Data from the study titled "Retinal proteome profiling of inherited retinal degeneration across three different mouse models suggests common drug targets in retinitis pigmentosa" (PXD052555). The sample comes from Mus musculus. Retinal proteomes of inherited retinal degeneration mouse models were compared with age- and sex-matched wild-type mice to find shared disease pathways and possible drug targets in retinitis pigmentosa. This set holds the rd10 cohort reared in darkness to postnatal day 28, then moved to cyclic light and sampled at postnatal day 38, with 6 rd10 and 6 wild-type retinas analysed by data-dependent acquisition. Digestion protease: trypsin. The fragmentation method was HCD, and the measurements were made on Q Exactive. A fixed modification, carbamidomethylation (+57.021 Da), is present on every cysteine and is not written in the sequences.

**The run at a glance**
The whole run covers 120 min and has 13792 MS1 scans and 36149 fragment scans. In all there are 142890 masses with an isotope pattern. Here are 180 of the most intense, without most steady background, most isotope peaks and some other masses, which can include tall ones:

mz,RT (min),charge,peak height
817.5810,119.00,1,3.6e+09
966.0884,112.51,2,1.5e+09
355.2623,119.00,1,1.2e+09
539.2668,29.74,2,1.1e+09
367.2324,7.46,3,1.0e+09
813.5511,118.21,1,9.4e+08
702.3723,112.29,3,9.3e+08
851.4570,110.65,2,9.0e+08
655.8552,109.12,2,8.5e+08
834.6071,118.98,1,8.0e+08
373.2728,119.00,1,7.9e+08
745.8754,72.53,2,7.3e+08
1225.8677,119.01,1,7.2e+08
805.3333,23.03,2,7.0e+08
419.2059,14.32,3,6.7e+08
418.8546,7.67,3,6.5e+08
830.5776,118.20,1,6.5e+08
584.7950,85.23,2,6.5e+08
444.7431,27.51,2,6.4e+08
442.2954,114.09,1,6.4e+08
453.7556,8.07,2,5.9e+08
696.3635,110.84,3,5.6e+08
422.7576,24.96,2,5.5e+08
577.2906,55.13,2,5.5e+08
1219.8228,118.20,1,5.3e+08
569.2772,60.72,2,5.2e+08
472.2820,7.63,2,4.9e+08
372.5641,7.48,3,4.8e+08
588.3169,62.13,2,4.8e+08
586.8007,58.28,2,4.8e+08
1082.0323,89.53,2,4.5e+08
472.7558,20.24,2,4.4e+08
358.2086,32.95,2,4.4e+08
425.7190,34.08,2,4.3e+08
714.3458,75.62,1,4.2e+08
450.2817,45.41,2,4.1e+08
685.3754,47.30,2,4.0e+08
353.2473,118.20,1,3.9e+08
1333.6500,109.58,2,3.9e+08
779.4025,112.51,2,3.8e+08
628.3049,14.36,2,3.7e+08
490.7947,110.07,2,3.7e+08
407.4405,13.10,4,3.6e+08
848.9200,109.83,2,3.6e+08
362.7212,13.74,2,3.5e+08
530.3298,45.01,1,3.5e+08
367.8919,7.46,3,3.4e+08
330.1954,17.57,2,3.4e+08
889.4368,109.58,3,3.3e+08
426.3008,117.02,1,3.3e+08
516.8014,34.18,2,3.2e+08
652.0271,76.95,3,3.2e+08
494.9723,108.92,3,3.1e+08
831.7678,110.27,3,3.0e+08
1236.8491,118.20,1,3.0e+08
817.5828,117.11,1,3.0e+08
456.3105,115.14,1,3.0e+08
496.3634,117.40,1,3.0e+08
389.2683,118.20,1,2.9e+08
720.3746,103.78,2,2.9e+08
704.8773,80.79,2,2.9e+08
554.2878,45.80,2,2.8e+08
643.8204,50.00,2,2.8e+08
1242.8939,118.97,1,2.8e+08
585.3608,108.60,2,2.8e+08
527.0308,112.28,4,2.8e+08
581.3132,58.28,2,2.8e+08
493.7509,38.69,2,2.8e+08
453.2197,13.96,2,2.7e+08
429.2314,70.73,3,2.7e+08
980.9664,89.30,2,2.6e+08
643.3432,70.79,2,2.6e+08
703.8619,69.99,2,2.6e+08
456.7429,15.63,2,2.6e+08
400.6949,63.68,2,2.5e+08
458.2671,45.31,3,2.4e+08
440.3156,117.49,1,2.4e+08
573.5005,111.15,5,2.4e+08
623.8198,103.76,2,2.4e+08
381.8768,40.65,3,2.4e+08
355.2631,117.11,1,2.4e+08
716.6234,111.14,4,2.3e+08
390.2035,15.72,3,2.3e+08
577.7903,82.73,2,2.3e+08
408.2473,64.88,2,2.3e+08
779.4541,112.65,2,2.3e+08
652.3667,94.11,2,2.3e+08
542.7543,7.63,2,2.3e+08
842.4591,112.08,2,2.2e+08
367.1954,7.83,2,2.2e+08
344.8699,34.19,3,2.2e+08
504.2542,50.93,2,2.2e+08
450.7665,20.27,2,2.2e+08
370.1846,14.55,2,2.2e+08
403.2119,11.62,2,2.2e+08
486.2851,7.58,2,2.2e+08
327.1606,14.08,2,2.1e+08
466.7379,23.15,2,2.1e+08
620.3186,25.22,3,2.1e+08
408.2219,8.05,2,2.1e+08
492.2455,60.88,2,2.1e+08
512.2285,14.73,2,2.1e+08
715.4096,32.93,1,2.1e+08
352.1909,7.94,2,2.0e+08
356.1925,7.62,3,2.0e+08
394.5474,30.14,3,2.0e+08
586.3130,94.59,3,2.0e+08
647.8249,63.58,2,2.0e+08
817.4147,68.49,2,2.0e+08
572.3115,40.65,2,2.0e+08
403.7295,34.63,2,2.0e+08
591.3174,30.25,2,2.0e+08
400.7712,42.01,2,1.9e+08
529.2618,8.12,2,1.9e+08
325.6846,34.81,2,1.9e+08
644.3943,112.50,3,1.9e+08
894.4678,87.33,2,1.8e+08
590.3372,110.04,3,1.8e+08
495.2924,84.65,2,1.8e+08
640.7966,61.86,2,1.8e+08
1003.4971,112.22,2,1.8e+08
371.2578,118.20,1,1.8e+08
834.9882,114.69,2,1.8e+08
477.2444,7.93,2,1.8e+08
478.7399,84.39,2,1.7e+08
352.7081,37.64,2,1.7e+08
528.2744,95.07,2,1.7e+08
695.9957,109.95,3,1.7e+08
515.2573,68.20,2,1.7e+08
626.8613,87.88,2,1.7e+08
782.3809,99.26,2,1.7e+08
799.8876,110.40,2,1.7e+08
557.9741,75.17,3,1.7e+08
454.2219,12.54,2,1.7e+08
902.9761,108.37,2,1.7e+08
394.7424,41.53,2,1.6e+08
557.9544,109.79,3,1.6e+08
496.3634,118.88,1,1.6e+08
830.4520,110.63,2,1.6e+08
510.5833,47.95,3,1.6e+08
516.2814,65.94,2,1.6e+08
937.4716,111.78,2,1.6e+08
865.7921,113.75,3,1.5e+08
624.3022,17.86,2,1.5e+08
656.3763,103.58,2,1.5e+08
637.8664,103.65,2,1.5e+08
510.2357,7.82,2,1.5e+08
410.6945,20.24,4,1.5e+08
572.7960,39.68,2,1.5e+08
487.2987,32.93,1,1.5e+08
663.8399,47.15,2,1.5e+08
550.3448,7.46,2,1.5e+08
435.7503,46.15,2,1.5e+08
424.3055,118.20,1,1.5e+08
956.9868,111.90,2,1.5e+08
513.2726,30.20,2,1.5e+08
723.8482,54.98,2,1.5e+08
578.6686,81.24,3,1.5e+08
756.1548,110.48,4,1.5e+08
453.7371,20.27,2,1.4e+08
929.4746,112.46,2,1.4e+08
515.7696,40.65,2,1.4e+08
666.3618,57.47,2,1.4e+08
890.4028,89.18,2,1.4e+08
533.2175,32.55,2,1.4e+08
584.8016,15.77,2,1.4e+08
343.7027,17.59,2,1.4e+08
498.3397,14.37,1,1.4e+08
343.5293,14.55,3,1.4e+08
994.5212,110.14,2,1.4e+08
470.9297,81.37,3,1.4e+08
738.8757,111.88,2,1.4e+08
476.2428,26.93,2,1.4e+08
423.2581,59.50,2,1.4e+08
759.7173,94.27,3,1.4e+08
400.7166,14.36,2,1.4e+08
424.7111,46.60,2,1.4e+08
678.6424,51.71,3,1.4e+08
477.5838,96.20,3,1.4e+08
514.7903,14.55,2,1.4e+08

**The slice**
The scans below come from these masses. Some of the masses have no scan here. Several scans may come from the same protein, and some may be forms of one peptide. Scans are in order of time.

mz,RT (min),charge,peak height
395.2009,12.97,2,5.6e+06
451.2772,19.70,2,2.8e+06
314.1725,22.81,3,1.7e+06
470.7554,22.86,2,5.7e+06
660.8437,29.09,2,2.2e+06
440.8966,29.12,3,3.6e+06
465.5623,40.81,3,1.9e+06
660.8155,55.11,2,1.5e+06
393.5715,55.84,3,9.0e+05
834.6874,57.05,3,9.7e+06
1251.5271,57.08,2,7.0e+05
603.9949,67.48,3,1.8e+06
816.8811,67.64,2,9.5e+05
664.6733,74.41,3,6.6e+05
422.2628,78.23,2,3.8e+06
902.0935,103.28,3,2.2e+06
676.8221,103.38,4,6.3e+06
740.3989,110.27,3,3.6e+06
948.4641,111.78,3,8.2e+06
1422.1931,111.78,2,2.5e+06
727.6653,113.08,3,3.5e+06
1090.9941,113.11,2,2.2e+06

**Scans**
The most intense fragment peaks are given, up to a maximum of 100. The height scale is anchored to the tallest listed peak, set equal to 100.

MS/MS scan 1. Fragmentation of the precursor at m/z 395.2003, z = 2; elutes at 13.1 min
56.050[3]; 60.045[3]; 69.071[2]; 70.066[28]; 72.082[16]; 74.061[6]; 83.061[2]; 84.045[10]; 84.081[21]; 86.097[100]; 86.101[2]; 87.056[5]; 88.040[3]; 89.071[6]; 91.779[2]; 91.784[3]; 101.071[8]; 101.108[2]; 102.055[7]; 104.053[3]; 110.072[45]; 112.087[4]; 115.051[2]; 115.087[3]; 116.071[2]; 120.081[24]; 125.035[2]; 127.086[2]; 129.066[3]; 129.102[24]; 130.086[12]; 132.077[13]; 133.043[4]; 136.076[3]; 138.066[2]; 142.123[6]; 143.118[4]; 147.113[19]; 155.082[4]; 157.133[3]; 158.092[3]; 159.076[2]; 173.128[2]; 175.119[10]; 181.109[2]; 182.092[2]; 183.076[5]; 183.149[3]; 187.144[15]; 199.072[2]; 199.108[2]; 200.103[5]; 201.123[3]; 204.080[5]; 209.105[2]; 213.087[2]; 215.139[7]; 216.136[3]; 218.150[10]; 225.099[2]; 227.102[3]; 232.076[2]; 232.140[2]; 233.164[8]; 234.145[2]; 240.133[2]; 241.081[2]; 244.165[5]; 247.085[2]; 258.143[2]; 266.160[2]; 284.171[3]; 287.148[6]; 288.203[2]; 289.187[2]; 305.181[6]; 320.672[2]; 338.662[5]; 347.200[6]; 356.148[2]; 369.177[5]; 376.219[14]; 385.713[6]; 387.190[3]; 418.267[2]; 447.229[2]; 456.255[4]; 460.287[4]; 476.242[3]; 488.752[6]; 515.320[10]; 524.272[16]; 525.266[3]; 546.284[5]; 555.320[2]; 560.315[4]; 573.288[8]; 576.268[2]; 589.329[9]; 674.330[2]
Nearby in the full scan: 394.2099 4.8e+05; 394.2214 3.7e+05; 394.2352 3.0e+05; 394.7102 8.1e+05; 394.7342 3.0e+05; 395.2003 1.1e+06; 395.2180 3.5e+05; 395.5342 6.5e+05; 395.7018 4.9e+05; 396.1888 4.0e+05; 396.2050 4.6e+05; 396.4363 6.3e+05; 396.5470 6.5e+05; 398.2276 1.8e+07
Marked peaks: 86.10 (L/I immonium), 70.07 (P immonium), 129.10 (y1-H2O), 84.08 (K-NH3 immonium), 147.11 (y1), 130.09 (y1-NH3), 218.15 (y2), 515.32 (y5), 305.18 (y3), 87.06 (a1), 133.04 (C(cam) immonium), 60.05 (S immonium), 201.12 (y2-NH3), 247.09 (a2), 101.11 (K immonium), 418.27 (y4)
What it could be:
#1 NCPISAK | near certain, 99%
Source protein: Microtubule-actin cross-linking factor 1, isoforms 1/2/3/4 (Macf1, Q9QXZ0)

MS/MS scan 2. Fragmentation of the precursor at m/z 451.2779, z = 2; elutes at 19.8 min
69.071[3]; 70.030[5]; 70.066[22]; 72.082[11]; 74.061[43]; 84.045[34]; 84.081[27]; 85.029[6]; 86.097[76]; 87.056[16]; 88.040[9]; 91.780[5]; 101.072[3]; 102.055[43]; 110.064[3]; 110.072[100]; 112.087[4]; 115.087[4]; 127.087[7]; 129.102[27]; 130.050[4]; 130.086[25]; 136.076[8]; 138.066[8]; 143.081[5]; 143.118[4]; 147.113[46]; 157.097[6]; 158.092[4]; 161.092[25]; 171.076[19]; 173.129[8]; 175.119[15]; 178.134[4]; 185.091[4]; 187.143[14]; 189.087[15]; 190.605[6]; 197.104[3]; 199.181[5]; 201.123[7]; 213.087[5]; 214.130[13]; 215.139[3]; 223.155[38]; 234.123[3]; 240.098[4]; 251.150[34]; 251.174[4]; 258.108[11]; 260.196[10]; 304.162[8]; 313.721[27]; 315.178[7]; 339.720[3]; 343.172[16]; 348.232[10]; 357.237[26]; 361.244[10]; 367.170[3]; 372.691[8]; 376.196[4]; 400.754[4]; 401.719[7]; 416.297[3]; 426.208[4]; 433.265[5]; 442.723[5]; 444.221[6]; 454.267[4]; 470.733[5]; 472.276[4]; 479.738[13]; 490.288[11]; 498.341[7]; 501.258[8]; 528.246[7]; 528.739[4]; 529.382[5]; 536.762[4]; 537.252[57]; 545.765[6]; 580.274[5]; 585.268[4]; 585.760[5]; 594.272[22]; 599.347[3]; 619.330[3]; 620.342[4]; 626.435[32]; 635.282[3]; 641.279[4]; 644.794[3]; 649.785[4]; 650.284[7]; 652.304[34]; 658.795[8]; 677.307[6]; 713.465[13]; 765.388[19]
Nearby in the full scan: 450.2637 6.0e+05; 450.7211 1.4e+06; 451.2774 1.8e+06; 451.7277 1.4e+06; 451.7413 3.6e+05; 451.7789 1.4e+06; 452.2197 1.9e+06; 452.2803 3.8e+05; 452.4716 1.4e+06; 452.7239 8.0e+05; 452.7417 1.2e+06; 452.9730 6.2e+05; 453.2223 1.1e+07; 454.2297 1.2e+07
Marked peaks: 86.10 (L/I immonium), 147.11 (y1), 74.06 (a1), 626.44 (y5), 129.10 (y1-H2O), 313.72 (y5(2+)), 84.08 (K-NH3 immonium), 357.24 (y6(2+)), 161.09 (a2), 130.09 (y1-NH3), 70.07 (P immonium), 171.08 (b2-H2O), 189.09 (b2), 713.47 (y6), 258.11 (b3-H2O), 348.23 (y6-H2O(2+)), 529.38 (y4), 112.09 (R-NH3 immonium), 400.75 (y7(2+)), 416.30 (y3)
What it could be:
#1 TSSPLLRK | near certain, 99%
Source protein: NADH:ubiquinone oxidoreductase core subunit V3 (Ndufv3, Q3U422)

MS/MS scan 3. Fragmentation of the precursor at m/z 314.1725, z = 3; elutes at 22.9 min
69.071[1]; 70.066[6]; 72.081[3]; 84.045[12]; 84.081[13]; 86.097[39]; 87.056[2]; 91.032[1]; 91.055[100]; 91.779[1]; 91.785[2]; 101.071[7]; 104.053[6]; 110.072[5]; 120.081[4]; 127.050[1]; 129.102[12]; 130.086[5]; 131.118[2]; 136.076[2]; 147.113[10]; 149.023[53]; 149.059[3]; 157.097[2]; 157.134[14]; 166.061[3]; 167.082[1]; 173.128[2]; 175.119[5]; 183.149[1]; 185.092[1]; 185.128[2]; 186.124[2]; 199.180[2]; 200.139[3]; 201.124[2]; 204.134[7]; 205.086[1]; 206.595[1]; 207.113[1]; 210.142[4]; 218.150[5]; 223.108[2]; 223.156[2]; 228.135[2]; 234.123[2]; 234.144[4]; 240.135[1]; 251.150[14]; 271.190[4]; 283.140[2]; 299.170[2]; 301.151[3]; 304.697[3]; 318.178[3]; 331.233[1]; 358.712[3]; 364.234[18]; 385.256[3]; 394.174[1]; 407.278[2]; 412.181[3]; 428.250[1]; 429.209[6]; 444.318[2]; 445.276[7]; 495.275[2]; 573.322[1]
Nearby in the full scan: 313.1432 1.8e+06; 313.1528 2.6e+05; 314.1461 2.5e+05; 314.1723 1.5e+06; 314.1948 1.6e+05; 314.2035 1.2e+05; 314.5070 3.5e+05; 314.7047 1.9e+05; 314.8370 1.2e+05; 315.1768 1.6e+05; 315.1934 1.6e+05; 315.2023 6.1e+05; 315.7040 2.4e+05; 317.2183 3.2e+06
Marked peaks: 86.10 (L/I immonium), 364.23 (b3), 251.15 (b2), 84.08 (K-NH3 immonium), 84.05 (Q-NH3 immonium), 129.10 (y1-H2O), 147.11 (y1), 204.13 (y2), 101.07 (Q immonium), 104.05 (M immonium), 429.21 (y4-NH3), 130.09 (y1-NH3), 110.07 (H immonium), 318.18 (y3), 301.15 (y3-NH3), 186.12 (y2-H2O), 87.06 (N immonium), 223.16 (a2), 495.28 (b4)
What it could be:
#1 IHLMQNGK | near certain, 99%
Source protein: Synaptotagmin-1 (Syt1, P46096) (or a close relative)

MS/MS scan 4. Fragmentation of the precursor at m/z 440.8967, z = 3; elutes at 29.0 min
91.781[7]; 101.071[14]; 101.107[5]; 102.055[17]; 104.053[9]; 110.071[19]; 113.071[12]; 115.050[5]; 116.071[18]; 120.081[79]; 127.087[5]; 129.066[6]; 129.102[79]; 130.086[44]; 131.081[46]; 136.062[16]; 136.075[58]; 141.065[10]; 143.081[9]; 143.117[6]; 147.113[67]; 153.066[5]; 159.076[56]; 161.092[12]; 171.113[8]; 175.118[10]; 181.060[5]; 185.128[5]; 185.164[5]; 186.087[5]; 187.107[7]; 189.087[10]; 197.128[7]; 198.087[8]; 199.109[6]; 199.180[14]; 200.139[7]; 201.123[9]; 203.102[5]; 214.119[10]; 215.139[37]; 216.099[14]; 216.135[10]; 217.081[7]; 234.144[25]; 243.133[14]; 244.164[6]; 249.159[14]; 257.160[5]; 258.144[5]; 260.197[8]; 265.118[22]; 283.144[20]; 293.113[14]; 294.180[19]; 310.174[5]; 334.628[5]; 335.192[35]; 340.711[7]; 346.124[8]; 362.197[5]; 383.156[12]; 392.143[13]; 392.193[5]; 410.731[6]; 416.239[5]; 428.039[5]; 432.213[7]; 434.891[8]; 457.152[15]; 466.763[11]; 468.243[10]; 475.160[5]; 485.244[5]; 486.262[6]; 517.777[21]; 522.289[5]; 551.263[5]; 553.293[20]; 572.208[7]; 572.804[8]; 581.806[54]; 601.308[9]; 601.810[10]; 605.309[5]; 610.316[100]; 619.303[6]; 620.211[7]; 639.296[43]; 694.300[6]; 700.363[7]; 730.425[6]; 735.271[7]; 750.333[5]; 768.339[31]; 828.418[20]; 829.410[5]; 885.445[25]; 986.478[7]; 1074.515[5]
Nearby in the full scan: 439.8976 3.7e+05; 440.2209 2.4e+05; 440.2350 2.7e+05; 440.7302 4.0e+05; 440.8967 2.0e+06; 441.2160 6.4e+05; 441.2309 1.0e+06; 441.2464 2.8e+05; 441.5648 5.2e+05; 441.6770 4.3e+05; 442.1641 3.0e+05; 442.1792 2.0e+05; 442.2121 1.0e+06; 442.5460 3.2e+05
Marked peaks: 610.32 (y12(2+)), 129.10 (y1-H2O), 147.11 (y1), 159.08 (b2), 581.81 (y11(2+)), 131.08 (a2), 130.09 (y1-NH3), 335.19 (y3), 234.14 (y2), 517.78 (y9(2+)), 553.29 (y10(2+)), 216.10 (b3), 141.07 (b2-H2O), 601.81 (y12-H2O(2+) 13C), 468.24 (y8(2+)), 216.14 (y2-H2O), 601.31 (y12-H2O(2+)), 434.89 (precursor-H2O(3+)), 198.09 (b3-H2O), 572.80 (y11-H2O(2+)), 410.73 (y7(2+)), 551.26 (y5), 101.11 (K immonium), 186.09 (internal GGA)
What it could be:
#1 TGGAVDRLTDTSK | near certain, 99%
Source protein: Tubulin polymerization-promoting protein family member 3 (Tppp3, Q9CRB6)

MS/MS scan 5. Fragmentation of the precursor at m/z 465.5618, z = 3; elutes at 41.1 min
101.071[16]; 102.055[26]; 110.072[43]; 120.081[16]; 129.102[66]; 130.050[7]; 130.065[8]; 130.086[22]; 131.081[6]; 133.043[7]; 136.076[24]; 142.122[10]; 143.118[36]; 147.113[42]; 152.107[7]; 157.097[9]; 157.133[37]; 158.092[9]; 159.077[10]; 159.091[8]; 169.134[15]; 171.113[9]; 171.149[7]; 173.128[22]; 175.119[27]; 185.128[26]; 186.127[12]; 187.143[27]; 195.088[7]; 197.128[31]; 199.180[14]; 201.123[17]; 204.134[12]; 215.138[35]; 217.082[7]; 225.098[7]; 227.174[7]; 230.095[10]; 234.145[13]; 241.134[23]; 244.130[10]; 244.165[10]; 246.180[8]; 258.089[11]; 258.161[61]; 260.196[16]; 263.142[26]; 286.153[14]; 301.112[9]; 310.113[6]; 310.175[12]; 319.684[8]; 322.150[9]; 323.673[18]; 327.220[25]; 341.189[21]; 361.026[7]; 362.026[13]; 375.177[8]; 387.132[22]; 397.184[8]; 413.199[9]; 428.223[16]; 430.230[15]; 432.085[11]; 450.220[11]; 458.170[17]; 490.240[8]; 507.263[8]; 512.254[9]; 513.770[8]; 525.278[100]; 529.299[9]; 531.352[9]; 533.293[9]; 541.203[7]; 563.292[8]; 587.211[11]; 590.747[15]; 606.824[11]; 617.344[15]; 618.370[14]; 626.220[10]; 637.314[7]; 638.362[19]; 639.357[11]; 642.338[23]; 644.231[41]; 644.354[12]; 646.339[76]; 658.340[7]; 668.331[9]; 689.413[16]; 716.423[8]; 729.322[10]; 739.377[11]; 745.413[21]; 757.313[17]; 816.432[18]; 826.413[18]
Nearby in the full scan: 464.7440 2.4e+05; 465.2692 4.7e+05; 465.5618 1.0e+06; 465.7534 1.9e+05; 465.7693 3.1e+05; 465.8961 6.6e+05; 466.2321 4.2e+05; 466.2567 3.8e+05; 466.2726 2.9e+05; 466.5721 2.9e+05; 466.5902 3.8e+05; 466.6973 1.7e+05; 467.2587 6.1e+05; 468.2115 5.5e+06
Marked peaks: 525.28 (y5), 129.10 (y1-H2O), 110.07 (H immonium), 147.11 (y1), 644.23 (b6), 102.06 (E immonium), 263.14 (y5(2+)), 387.13 (b3), 130.09 (y1-NH3), 341.19 (y3), 638.36 (y6), 757.31 (b7), 458.17 (b4), 428.22 (y4), 204.13 (y2), 258.09 (b2), 587.21 (b5), 626.22 (b6-H2O), 729.32 (a7), 230.10 (a2), 322.15 (internal PSH), 319.68 (y6(2+)), 507.26 (y5-H2O), 133.04 (C(cam) immonium)
What it could be:
#1 PCEAEGILPSHGK | near certain, 99%
Source protein: NADH:ubiquinone oxidoreductase core subunit V3 (Ndufv3, Q3U422)

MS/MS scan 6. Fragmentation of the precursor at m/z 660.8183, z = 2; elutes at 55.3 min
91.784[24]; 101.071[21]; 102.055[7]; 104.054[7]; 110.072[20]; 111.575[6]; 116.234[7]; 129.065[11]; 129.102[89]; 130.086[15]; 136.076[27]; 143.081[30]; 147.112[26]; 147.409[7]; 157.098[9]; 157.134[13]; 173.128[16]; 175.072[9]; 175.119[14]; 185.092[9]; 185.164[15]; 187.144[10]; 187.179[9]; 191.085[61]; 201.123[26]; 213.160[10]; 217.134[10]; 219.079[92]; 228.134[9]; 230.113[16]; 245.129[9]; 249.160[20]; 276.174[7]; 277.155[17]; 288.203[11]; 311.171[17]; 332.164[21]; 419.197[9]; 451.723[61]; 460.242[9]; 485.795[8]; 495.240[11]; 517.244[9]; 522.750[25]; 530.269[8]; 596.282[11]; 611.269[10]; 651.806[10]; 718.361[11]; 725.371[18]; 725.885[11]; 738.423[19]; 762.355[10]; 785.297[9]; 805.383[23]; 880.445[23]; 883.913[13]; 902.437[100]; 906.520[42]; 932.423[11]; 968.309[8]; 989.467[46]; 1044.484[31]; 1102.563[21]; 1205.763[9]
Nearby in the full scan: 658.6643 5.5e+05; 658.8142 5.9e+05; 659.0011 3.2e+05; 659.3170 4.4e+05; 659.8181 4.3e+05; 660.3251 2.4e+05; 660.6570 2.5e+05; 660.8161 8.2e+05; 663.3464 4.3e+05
Marked peaks: 902.44 (y9), 219.08 (b2), 129.10 (y1-H2O), 191.09 (a2), 451.72 (y9(2+)), 989.47 (y10), 147.11 (y1), 805.38 (y8), 1102.56 (y11), 332.16 (b3), 130.09 (y1-NH3), 718.36 (y7), 495.24 (y10(2+)), 651.81 (precursor-H2O(2+)), 419.20 (b4), 104.05 (M immonium)
What it could be:
#1 SMLSPSGSCGPIK | near certain, 99%
Source protein: General transcription factor II-I (Gtf2i, Q9ESZ8)

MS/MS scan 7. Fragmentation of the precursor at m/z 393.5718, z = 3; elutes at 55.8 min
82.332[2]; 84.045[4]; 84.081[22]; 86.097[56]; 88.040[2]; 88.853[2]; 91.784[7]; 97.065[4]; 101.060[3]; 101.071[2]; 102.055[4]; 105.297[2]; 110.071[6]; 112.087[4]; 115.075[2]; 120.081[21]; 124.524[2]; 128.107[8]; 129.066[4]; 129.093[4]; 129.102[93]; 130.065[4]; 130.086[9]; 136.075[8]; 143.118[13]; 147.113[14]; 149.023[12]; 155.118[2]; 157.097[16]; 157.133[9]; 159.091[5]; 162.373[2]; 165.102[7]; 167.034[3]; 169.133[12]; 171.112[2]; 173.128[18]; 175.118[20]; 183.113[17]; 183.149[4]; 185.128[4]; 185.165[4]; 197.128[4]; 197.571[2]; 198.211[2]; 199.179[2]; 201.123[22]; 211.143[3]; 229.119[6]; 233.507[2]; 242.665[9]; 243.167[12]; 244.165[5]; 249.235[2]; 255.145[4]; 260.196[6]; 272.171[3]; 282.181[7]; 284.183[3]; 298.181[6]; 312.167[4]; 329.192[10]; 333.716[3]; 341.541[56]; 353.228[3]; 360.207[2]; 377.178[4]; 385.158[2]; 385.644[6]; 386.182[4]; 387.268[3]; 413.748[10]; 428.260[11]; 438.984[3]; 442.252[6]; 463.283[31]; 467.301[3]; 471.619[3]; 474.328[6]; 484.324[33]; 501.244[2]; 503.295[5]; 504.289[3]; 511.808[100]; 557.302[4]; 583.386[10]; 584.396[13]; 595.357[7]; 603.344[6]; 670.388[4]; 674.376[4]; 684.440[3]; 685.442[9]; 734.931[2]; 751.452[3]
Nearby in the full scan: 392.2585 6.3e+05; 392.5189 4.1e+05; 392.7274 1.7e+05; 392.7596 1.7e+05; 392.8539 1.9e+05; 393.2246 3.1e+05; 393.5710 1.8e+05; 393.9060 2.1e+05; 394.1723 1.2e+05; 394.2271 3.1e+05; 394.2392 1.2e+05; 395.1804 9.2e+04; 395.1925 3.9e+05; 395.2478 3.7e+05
Marked peaks: 511.81 (y9(2+)), 129.10 (a2), 86.10 (L/I immonium), 341.54 (y9(3+)), 463.28 (y8(2+)), 201.12 (internal EV-CO), 175.12 (y1), 157.10 (b2), 169.13 (internal VP-CO), 428.26 (y4), 329.19 (y3), 413.75 (y7(2+)), 165.10 (y3(2+)), 595.36 (internal PVRLE), 229.12 (internal EV), 503.30 (y9-NH3(2+)), 255.15 (y2-NH3), 557.30 (y5), 84.05 (E-H2O immonium), 112.09 (R-NH3 immonium), 670.39 (y6), 197.13 (internal VP), 102.06 (E immonium), 312.17 (y3-NH3), 272.17 (y2), 751.45 (b7), 353.23 (internal PVR)
What it could be:
#1 GVPVRLEVGPR | near certain, 99%
Source protein: Bifunctional glutamate/proline--tRNA ligase (Eprs1, Q8CGC7)

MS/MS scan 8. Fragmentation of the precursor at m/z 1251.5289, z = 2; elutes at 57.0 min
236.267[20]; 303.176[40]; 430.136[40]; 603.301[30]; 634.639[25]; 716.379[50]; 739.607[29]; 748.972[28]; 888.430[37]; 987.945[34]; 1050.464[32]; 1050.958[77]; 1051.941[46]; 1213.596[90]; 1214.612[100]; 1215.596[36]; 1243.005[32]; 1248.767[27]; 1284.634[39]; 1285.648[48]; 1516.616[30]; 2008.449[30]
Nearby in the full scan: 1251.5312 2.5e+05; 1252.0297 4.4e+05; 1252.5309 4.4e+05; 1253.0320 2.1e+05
Marked peaks: 1213.60 (y10), 1050.96 (y19(2+) 13C), 716.38 (y5), 1285.65 (y11 13C), 430.14 (internal PCGD), 303.18 (y2), 1284.63 (y11), 888.43 (y7), 1050.46 (y19(2+)), 1243.01 (precursor-NH3(2+)), 603.30 (y4)
What it could be:
#1 SEGEPCGDEGAEAPVEGDIHYQR | very likely, 90%
Source protein: Vesicular inhibitory amino acid transporter (Slc32a1, O35633)

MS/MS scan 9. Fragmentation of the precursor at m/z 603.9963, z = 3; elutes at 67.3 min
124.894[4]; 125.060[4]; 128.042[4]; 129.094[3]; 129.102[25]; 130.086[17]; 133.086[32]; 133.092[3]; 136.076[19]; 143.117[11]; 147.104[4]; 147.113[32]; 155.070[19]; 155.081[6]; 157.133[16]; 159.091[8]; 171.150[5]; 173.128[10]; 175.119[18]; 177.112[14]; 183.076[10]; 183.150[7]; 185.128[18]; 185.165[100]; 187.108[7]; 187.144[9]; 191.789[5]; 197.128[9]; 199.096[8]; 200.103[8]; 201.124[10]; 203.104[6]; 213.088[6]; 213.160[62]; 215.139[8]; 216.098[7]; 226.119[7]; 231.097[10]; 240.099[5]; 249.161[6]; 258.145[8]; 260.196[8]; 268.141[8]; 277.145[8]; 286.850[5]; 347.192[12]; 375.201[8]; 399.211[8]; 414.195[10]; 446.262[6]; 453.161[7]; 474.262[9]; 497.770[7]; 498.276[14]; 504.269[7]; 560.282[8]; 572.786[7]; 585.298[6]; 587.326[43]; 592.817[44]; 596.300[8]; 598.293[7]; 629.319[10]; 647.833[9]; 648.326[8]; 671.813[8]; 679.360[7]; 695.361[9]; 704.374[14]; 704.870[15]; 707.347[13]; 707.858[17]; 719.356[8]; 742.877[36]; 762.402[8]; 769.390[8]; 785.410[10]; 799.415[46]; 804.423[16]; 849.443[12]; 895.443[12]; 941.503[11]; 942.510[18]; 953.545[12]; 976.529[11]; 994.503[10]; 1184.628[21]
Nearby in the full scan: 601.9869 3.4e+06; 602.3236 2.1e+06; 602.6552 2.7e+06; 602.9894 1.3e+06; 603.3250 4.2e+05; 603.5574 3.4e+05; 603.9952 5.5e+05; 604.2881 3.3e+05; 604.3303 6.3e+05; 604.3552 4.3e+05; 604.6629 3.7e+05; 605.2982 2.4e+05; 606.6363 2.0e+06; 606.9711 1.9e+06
Marked peaks: 185.17 (a2), 213.16 (b2), 799.42 (y15(2+)), 592.82 (y11(2+)), 742.88 (y14(2+)), 147.11 (y1), 129.10 (y1-H2O), 1184.63 (y11), 130.09 (y1-NH3), 707.35 (y13(2+)), 347.19 (y3), 258.15 (y2-H2O), 446.26 (y4)
What it could be:
#1 IVLANDPDADRLAVAEK | very likely, 90%
Source protein: Phosphopentomutase (Pgm2, Q7TSV4)

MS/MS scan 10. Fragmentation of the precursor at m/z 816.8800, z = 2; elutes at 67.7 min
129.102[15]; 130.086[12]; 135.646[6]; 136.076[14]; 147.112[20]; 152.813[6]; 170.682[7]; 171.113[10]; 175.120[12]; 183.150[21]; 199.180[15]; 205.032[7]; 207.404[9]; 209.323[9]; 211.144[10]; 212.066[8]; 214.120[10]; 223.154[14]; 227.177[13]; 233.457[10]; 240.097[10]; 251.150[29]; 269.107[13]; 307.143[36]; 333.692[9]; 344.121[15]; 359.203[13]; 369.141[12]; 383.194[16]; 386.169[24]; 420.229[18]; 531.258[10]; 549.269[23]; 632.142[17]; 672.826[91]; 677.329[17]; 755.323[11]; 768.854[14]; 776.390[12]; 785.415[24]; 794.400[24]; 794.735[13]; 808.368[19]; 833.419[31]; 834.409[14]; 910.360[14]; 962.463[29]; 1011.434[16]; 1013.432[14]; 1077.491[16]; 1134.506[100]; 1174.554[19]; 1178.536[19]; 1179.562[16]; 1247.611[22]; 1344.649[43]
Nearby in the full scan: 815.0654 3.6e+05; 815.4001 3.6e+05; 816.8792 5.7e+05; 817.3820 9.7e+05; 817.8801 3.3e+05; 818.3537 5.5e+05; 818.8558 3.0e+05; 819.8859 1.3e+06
Marked peaks: 1134.51 (y10), 672.83 (y12(2+)), 1344.65 (y12), 307.14 (y2), 833.42 (y7), 962.46 (y8), 386.17 (b4), 549.27 (y4), 1247.61 (y11), 183.15 (internal PL-CO), 147.11 (y1), 808.37 (precursor-NH3(2+)), 420.23 (y3), 677.33 (y5), 383.19 (internal PLGD), 1077.49 (y9), 129.10 (y1-H2O), 369.14 (b4-NH3), 776.39 (y6), 130.09 (y1-NH3), 531.26 (y4-H2O), 171.11 (internal LG), 211.14 (internal PL)
What it could be:
#1 SSNPLGDEGVQELCK | near certain, 99%
Source protein: Ribonuclease inhibitor (Rnh1, Q91VI7)

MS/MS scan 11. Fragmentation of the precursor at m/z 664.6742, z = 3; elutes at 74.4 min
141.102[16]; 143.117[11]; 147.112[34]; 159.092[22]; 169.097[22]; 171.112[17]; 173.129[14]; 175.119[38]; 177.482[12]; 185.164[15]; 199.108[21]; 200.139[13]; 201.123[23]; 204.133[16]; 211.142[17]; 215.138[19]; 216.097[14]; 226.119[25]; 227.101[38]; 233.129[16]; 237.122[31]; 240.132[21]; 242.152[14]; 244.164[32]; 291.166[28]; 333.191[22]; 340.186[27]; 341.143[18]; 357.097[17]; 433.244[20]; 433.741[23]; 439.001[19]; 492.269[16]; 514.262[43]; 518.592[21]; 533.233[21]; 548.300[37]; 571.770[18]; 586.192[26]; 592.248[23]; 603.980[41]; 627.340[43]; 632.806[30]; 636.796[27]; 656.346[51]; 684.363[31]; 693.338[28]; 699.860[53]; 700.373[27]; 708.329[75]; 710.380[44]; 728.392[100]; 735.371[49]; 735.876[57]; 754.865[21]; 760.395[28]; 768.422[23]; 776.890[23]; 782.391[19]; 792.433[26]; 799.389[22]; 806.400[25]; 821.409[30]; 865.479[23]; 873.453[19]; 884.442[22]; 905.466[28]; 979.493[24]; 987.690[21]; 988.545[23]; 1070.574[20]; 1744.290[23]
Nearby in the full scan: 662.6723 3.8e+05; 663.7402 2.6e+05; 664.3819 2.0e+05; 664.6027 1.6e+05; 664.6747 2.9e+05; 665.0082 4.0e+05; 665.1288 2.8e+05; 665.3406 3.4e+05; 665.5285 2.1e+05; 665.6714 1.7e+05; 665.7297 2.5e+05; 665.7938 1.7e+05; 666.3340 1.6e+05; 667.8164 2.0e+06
Marked peaks: 728.39 (b6), 708.33 (y7), 710.38 (b6-H2O), 627.34 (b5), 514.26 (b4), 548.30 (y6), 147.11 (y1), 821.41 (y8), 632.81 (y13(2+)), 291.17 (y3), 979.49 (y10), 204.13 (y2)
What it could be:
#1 RDLELTPTSGTLCGSLSGK | near certain, 99%
Source protein: MAGUK p55 subfamily member 2 (Mpp2, Q9WV34)

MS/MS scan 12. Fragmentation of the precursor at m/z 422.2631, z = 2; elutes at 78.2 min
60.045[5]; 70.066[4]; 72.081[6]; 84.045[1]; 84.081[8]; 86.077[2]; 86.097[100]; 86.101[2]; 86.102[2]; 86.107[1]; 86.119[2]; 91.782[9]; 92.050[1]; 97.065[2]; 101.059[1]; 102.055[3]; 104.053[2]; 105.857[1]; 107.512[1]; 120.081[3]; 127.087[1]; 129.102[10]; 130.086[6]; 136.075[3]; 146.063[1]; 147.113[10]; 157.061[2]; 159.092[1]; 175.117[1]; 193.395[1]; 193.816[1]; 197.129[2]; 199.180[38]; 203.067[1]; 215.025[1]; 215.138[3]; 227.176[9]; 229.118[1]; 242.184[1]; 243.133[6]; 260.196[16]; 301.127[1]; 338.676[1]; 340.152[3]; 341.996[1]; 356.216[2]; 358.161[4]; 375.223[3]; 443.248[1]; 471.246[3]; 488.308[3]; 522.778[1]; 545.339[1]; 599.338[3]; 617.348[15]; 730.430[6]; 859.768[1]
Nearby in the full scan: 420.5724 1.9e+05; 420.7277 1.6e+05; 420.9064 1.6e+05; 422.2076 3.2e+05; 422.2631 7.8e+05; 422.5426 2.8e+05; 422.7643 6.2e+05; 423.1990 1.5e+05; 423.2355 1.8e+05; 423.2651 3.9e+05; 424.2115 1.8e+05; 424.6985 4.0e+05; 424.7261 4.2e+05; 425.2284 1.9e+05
Marked peaks: 86.10 (L/I immonium), 199.18 (a2), 260.20 (y2), 617.35 (y5), 147.11 (y1), 129.10 (y1-H2O), 227.18 (b2), 84.08 (K-NH3 immonium), 243.13 (internal LE), 130.09 (y1-NH3), 730.43 (y6), 358.16 (internal EID), 340.15 (internal EID-H2O), 215.14 (internal LE-CO), 102.06 (E immonium), 488.31 (y4), 471.25 (internal LEID), 375.22 (y3), 599.34 (y5-H2O), 356.22 (b3), 84.05 (E-H2O immonium), 242.18 (y2-H2O), 229.12 (internal ID)
What it could be:
#1 LLEIDLK | near certain, 99%
Source protein: Serine/arginine-rich splicing factor 6 (Srsf6, Q3TWW8)

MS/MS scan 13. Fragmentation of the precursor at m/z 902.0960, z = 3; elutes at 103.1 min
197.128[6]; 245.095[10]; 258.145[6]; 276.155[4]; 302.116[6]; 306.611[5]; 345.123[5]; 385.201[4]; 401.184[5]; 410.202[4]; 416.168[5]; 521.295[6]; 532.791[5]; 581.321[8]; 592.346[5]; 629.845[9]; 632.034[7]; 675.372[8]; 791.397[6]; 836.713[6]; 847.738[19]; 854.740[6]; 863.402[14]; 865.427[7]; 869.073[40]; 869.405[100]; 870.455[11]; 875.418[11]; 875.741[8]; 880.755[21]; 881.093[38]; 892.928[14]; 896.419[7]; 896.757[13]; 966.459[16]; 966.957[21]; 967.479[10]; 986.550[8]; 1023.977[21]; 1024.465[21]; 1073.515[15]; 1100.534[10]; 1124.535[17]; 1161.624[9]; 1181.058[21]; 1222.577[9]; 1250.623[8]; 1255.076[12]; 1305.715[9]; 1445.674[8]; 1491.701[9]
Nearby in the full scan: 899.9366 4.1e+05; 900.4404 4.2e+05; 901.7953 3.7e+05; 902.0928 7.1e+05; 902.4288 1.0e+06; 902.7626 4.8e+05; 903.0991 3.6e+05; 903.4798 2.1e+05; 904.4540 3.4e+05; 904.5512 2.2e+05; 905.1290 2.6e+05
Marked peaks: 869.41 (y22(3+) 13C), 869.07 (y22(3+)), 881.09 (precursor-CH4SO(3+) 13C), 880.76 (precursor-CH4SO(3+)), 966.96 (y16(2+) 13C), 1181.06 (y20(2+)), 1023.98 (y17(2+)), 966.46 (y16(2+)), 1073.52 (y18(2+)), 892.93 (y15(2+)), 896.76 (precursor-NH3(3+) 13C), 1491.70 (y12), 675.37 (y6), 896.42 (precursor-NH3(3+)), 836.71 (y21(3+)), 197.13 (b2), 258.15 (y2-H2O), 276.16 (y2)
What it could be:
#1 VPM(ox)NTVDFGHVTEEWRDLQSAEK | very likely, 90%
Source protein: Synaptotagmin-1 (Syt1, P46096)

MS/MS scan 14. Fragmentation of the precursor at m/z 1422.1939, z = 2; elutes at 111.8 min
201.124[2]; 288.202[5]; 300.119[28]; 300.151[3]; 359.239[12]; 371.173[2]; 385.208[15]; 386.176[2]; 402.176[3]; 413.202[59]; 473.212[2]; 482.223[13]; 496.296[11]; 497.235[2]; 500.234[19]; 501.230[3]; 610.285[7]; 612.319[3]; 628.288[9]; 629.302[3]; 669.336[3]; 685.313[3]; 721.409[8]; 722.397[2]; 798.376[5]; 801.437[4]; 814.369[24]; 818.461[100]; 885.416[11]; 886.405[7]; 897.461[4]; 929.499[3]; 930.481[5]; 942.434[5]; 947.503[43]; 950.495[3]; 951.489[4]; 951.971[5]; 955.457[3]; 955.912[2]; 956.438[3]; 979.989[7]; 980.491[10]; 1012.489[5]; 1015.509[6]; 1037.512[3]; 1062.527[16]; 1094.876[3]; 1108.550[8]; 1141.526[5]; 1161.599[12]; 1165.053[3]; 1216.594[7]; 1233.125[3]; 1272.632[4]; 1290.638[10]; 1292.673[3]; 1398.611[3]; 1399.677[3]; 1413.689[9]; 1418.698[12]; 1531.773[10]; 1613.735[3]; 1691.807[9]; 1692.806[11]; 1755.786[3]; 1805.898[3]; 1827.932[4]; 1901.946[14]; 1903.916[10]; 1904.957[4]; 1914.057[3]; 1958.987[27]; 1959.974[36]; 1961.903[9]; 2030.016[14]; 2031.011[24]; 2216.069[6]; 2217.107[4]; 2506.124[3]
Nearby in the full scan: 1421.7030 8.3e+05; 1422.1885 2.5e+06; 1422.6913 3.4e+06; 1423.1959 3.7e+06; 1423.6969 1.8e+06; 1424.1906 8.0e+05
Marked peaks: 818.46 (y7), 413.20 (b4), 947.50 (y8), 1959.97 (y17 13C), 300.12 (b3), 1958.99 (y17), 2031.01 (y18 13C), 814.37 (b7), 500.23 (b5), 1062.53 (y9), 385.21 (a4), 1901.95 (y16), 2030.02 (y18), 482.22 (b5-H2O), 1161.60 (y10), 359.24 (y3), 1418.70 (y12), 496.30 (y4), 885.42 (b8), 1692.81 (y14 13C), 1531.77 (y13), 980.49 (y17(2+) 13C), 1290.64 (y11), 1691.81 (y14), 1413.69 (precursor-NH3(2+)), 628.29 (b6), 721.41 (y6), 1108.55 (y19(2+)), 610.29 (b6-H2O), 979.99 (y17(2+)), 2216.07 (y19), 1015.51 (y18(2+)), 288.20 (y2), 930.48 (y8-NH3), 942.43 (b9), 801.44 (y7-NH3), 951.49 (y16(2+)), 1272.63 (y22(2+)), 612.32 (internal PLCLQ), 402.18 (internal SQW), 929.50 (y8-H2O), 473.21 (internal SQWA), 371.17 (internal PLC), 201.12 (internal IS)
What it could be:
#1 (ac)-AADISQWAGPLCLQEVDEPPQHALR | near certain, 99%
Source protein: Phosphatidylethanolamine-binding protein 1 (Pebp1, P70296)

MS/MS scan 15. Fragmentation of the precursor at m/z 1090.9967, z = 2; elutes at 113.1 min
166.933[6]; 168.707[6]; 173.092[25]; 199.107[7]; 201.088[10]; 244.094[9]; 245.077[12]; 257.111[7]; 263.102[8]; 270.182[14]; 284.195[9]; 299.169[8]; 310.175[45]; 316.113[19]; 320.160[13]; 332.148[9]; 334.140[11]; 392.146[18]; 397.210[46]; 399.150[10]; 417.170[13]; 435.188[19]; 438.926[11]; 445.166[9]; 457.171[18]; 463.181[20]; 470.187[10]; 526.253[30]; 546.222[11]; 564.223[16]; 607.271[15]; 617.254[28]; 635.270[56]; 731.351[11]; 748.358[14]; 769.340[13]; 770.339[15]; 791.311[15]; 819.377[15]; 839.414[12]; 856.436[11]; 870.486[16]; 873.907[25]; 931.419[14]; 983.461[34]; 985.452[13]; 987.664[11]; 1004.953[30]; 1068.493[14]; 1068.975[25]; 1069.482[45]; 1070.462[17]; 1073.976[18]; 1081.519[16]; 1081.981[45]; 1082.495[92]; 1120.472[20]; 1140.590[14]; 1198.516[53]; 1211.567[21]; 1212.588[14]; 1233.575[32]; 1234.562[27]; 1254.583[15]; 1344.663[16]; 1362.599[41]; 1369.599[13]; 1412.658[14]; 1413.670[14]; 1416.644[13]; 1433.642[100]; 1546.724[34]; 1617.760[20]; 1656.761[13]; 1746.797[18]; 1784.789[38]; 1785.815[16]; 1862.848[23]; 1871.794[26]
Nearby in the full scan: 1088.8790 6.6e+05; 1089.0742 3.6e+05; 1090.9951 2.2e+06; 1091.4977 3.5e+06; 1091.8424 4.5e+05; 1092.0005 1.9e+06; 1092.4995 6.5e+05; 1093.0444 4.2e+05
Marked peaks: 1433.64 (y12), 1082.50 (precursor-NH3(2+)), 635.27 (b6), 1198.52 (b11), 397.21 (y3), 310.18 (y2), 1081.98 (precursor-H2O(2+)), 1362.60 (y11), 1784.79 (b16), 983.46 (y8), 1546.72 (y13), 1233.58 (y10), 526.25 (y4), 1004.95 (y17(2+)), 617.25 (b6-H2O), 1871.79 (b17), 173.09 (b2), 873.91 (y15(2+)), 1617.76 (y14), 463.18 (internal AFDE), 1120.47 (y9), 316.11 (internal DEA), 435.19 (b4), 392.15 (internal FDE), 1746.80 (y15), 564.22 (b5), 607.27 (a6), 819.38 (b8), 1412.66 (b13), 1413.67 (b13 13C), 931.42 (y16(2+)), 748.36 (b7), 417.17 (b4-H2O), 320.16 (b3), 769.34 (y6), 245.08 (internal DE), 334.14 (internal AFD), 546.22 (b5-H2O), 201.09 (internal EA), 244.09 (internal NE), 263.10 (internal FD)
What it could be:
#1 TAFDEAIAELDTLNEESYK and a sodium ion in place of a proton (+21.982 Da), position not fixed by the fragments | very likely, 90%
Source protein: 14-3-3 protein beta/alpha (Ywhab, Q9CQV8)

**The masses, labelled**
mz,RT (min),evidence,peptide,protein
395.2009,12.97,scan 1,NCPISAK,Macf1
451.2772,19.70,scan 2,TSSPLLRK,Ndufv3
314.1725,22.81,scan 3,IHLMQNGK,Syt1 (or a close relative)
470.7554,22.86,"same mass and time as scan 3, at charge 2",IHLMQNGK,Syt1 (or a close relative)
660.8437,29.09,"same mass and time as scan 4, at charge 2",TGGAVDRLTDTSK,Tppp3
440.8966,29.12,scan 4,TGGAVDRLTDTSK,Tppp3
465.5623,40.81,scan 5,PCEAEGILPSHGK,Ndufv3
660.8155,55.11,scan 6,SMLSPSGSCGPIK,Gtf2i
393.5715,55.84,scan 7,GVPVRLEVGPR,Eprs1
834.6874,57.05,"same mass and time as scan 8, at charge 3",SEGEPCGDEGAEAPVEGDIHYQR,Slc32a1
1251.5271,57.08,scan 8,SEGEPCGDEGAEAPVEGDIHYQR,Slc32a1
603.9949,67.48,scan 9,IVLANDPDADRLAVAEK,Pgm2
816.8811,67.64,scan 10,SSNPLGDEGVQELCK,Rnh1
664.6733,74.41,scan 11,RDLELTPTSGTLCGSLSGK,Mpp2
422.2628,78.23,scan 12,LLEIDLK,Srsf6
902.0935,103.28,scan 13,VPM(ox)NTVDFGHVTEEWRDLQSAEK,Syt1
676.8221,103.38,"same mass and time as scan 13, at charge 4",VPM(ox)NTVDFGHVTEEWRDLQSAEK,Syt1
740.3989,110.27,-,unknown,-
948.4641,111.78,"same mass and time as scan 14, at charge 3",(ac)-AADISQWAGPLCLQEVDEPPQHALR,Pebp1
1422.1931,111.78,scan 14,(ac)-AADISQWAGPLCLQEVDEPPQHALR,Pebp1
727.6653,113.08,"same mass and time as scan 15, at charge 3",TAFDEAIAELDTLNEESYK + a sodium ion in place of a proton (+21.982 Da) (site open),Ywhab
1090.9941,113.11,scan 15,"TAFDEAIAELDTLNEESYK plus a sodium ion in place of a proton (+21.982 Da), site not determined",Ywhab

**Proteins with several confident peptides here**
- Scans 2 and 5: 2 peptides of NADH:ubiquinone oxidoreductase core subunit V3 (Ndufv3, Q3U422). These scans cover residues 282-294 and 342-349 of its 468 residues.
- Scans 3 and 13: 2 peptides of Synaptotagmin-1 (Syt1, P46096). These scans cover residues 245-267 and 314-321 of its 421 residues. 1 of the peptides could also come from a close relative.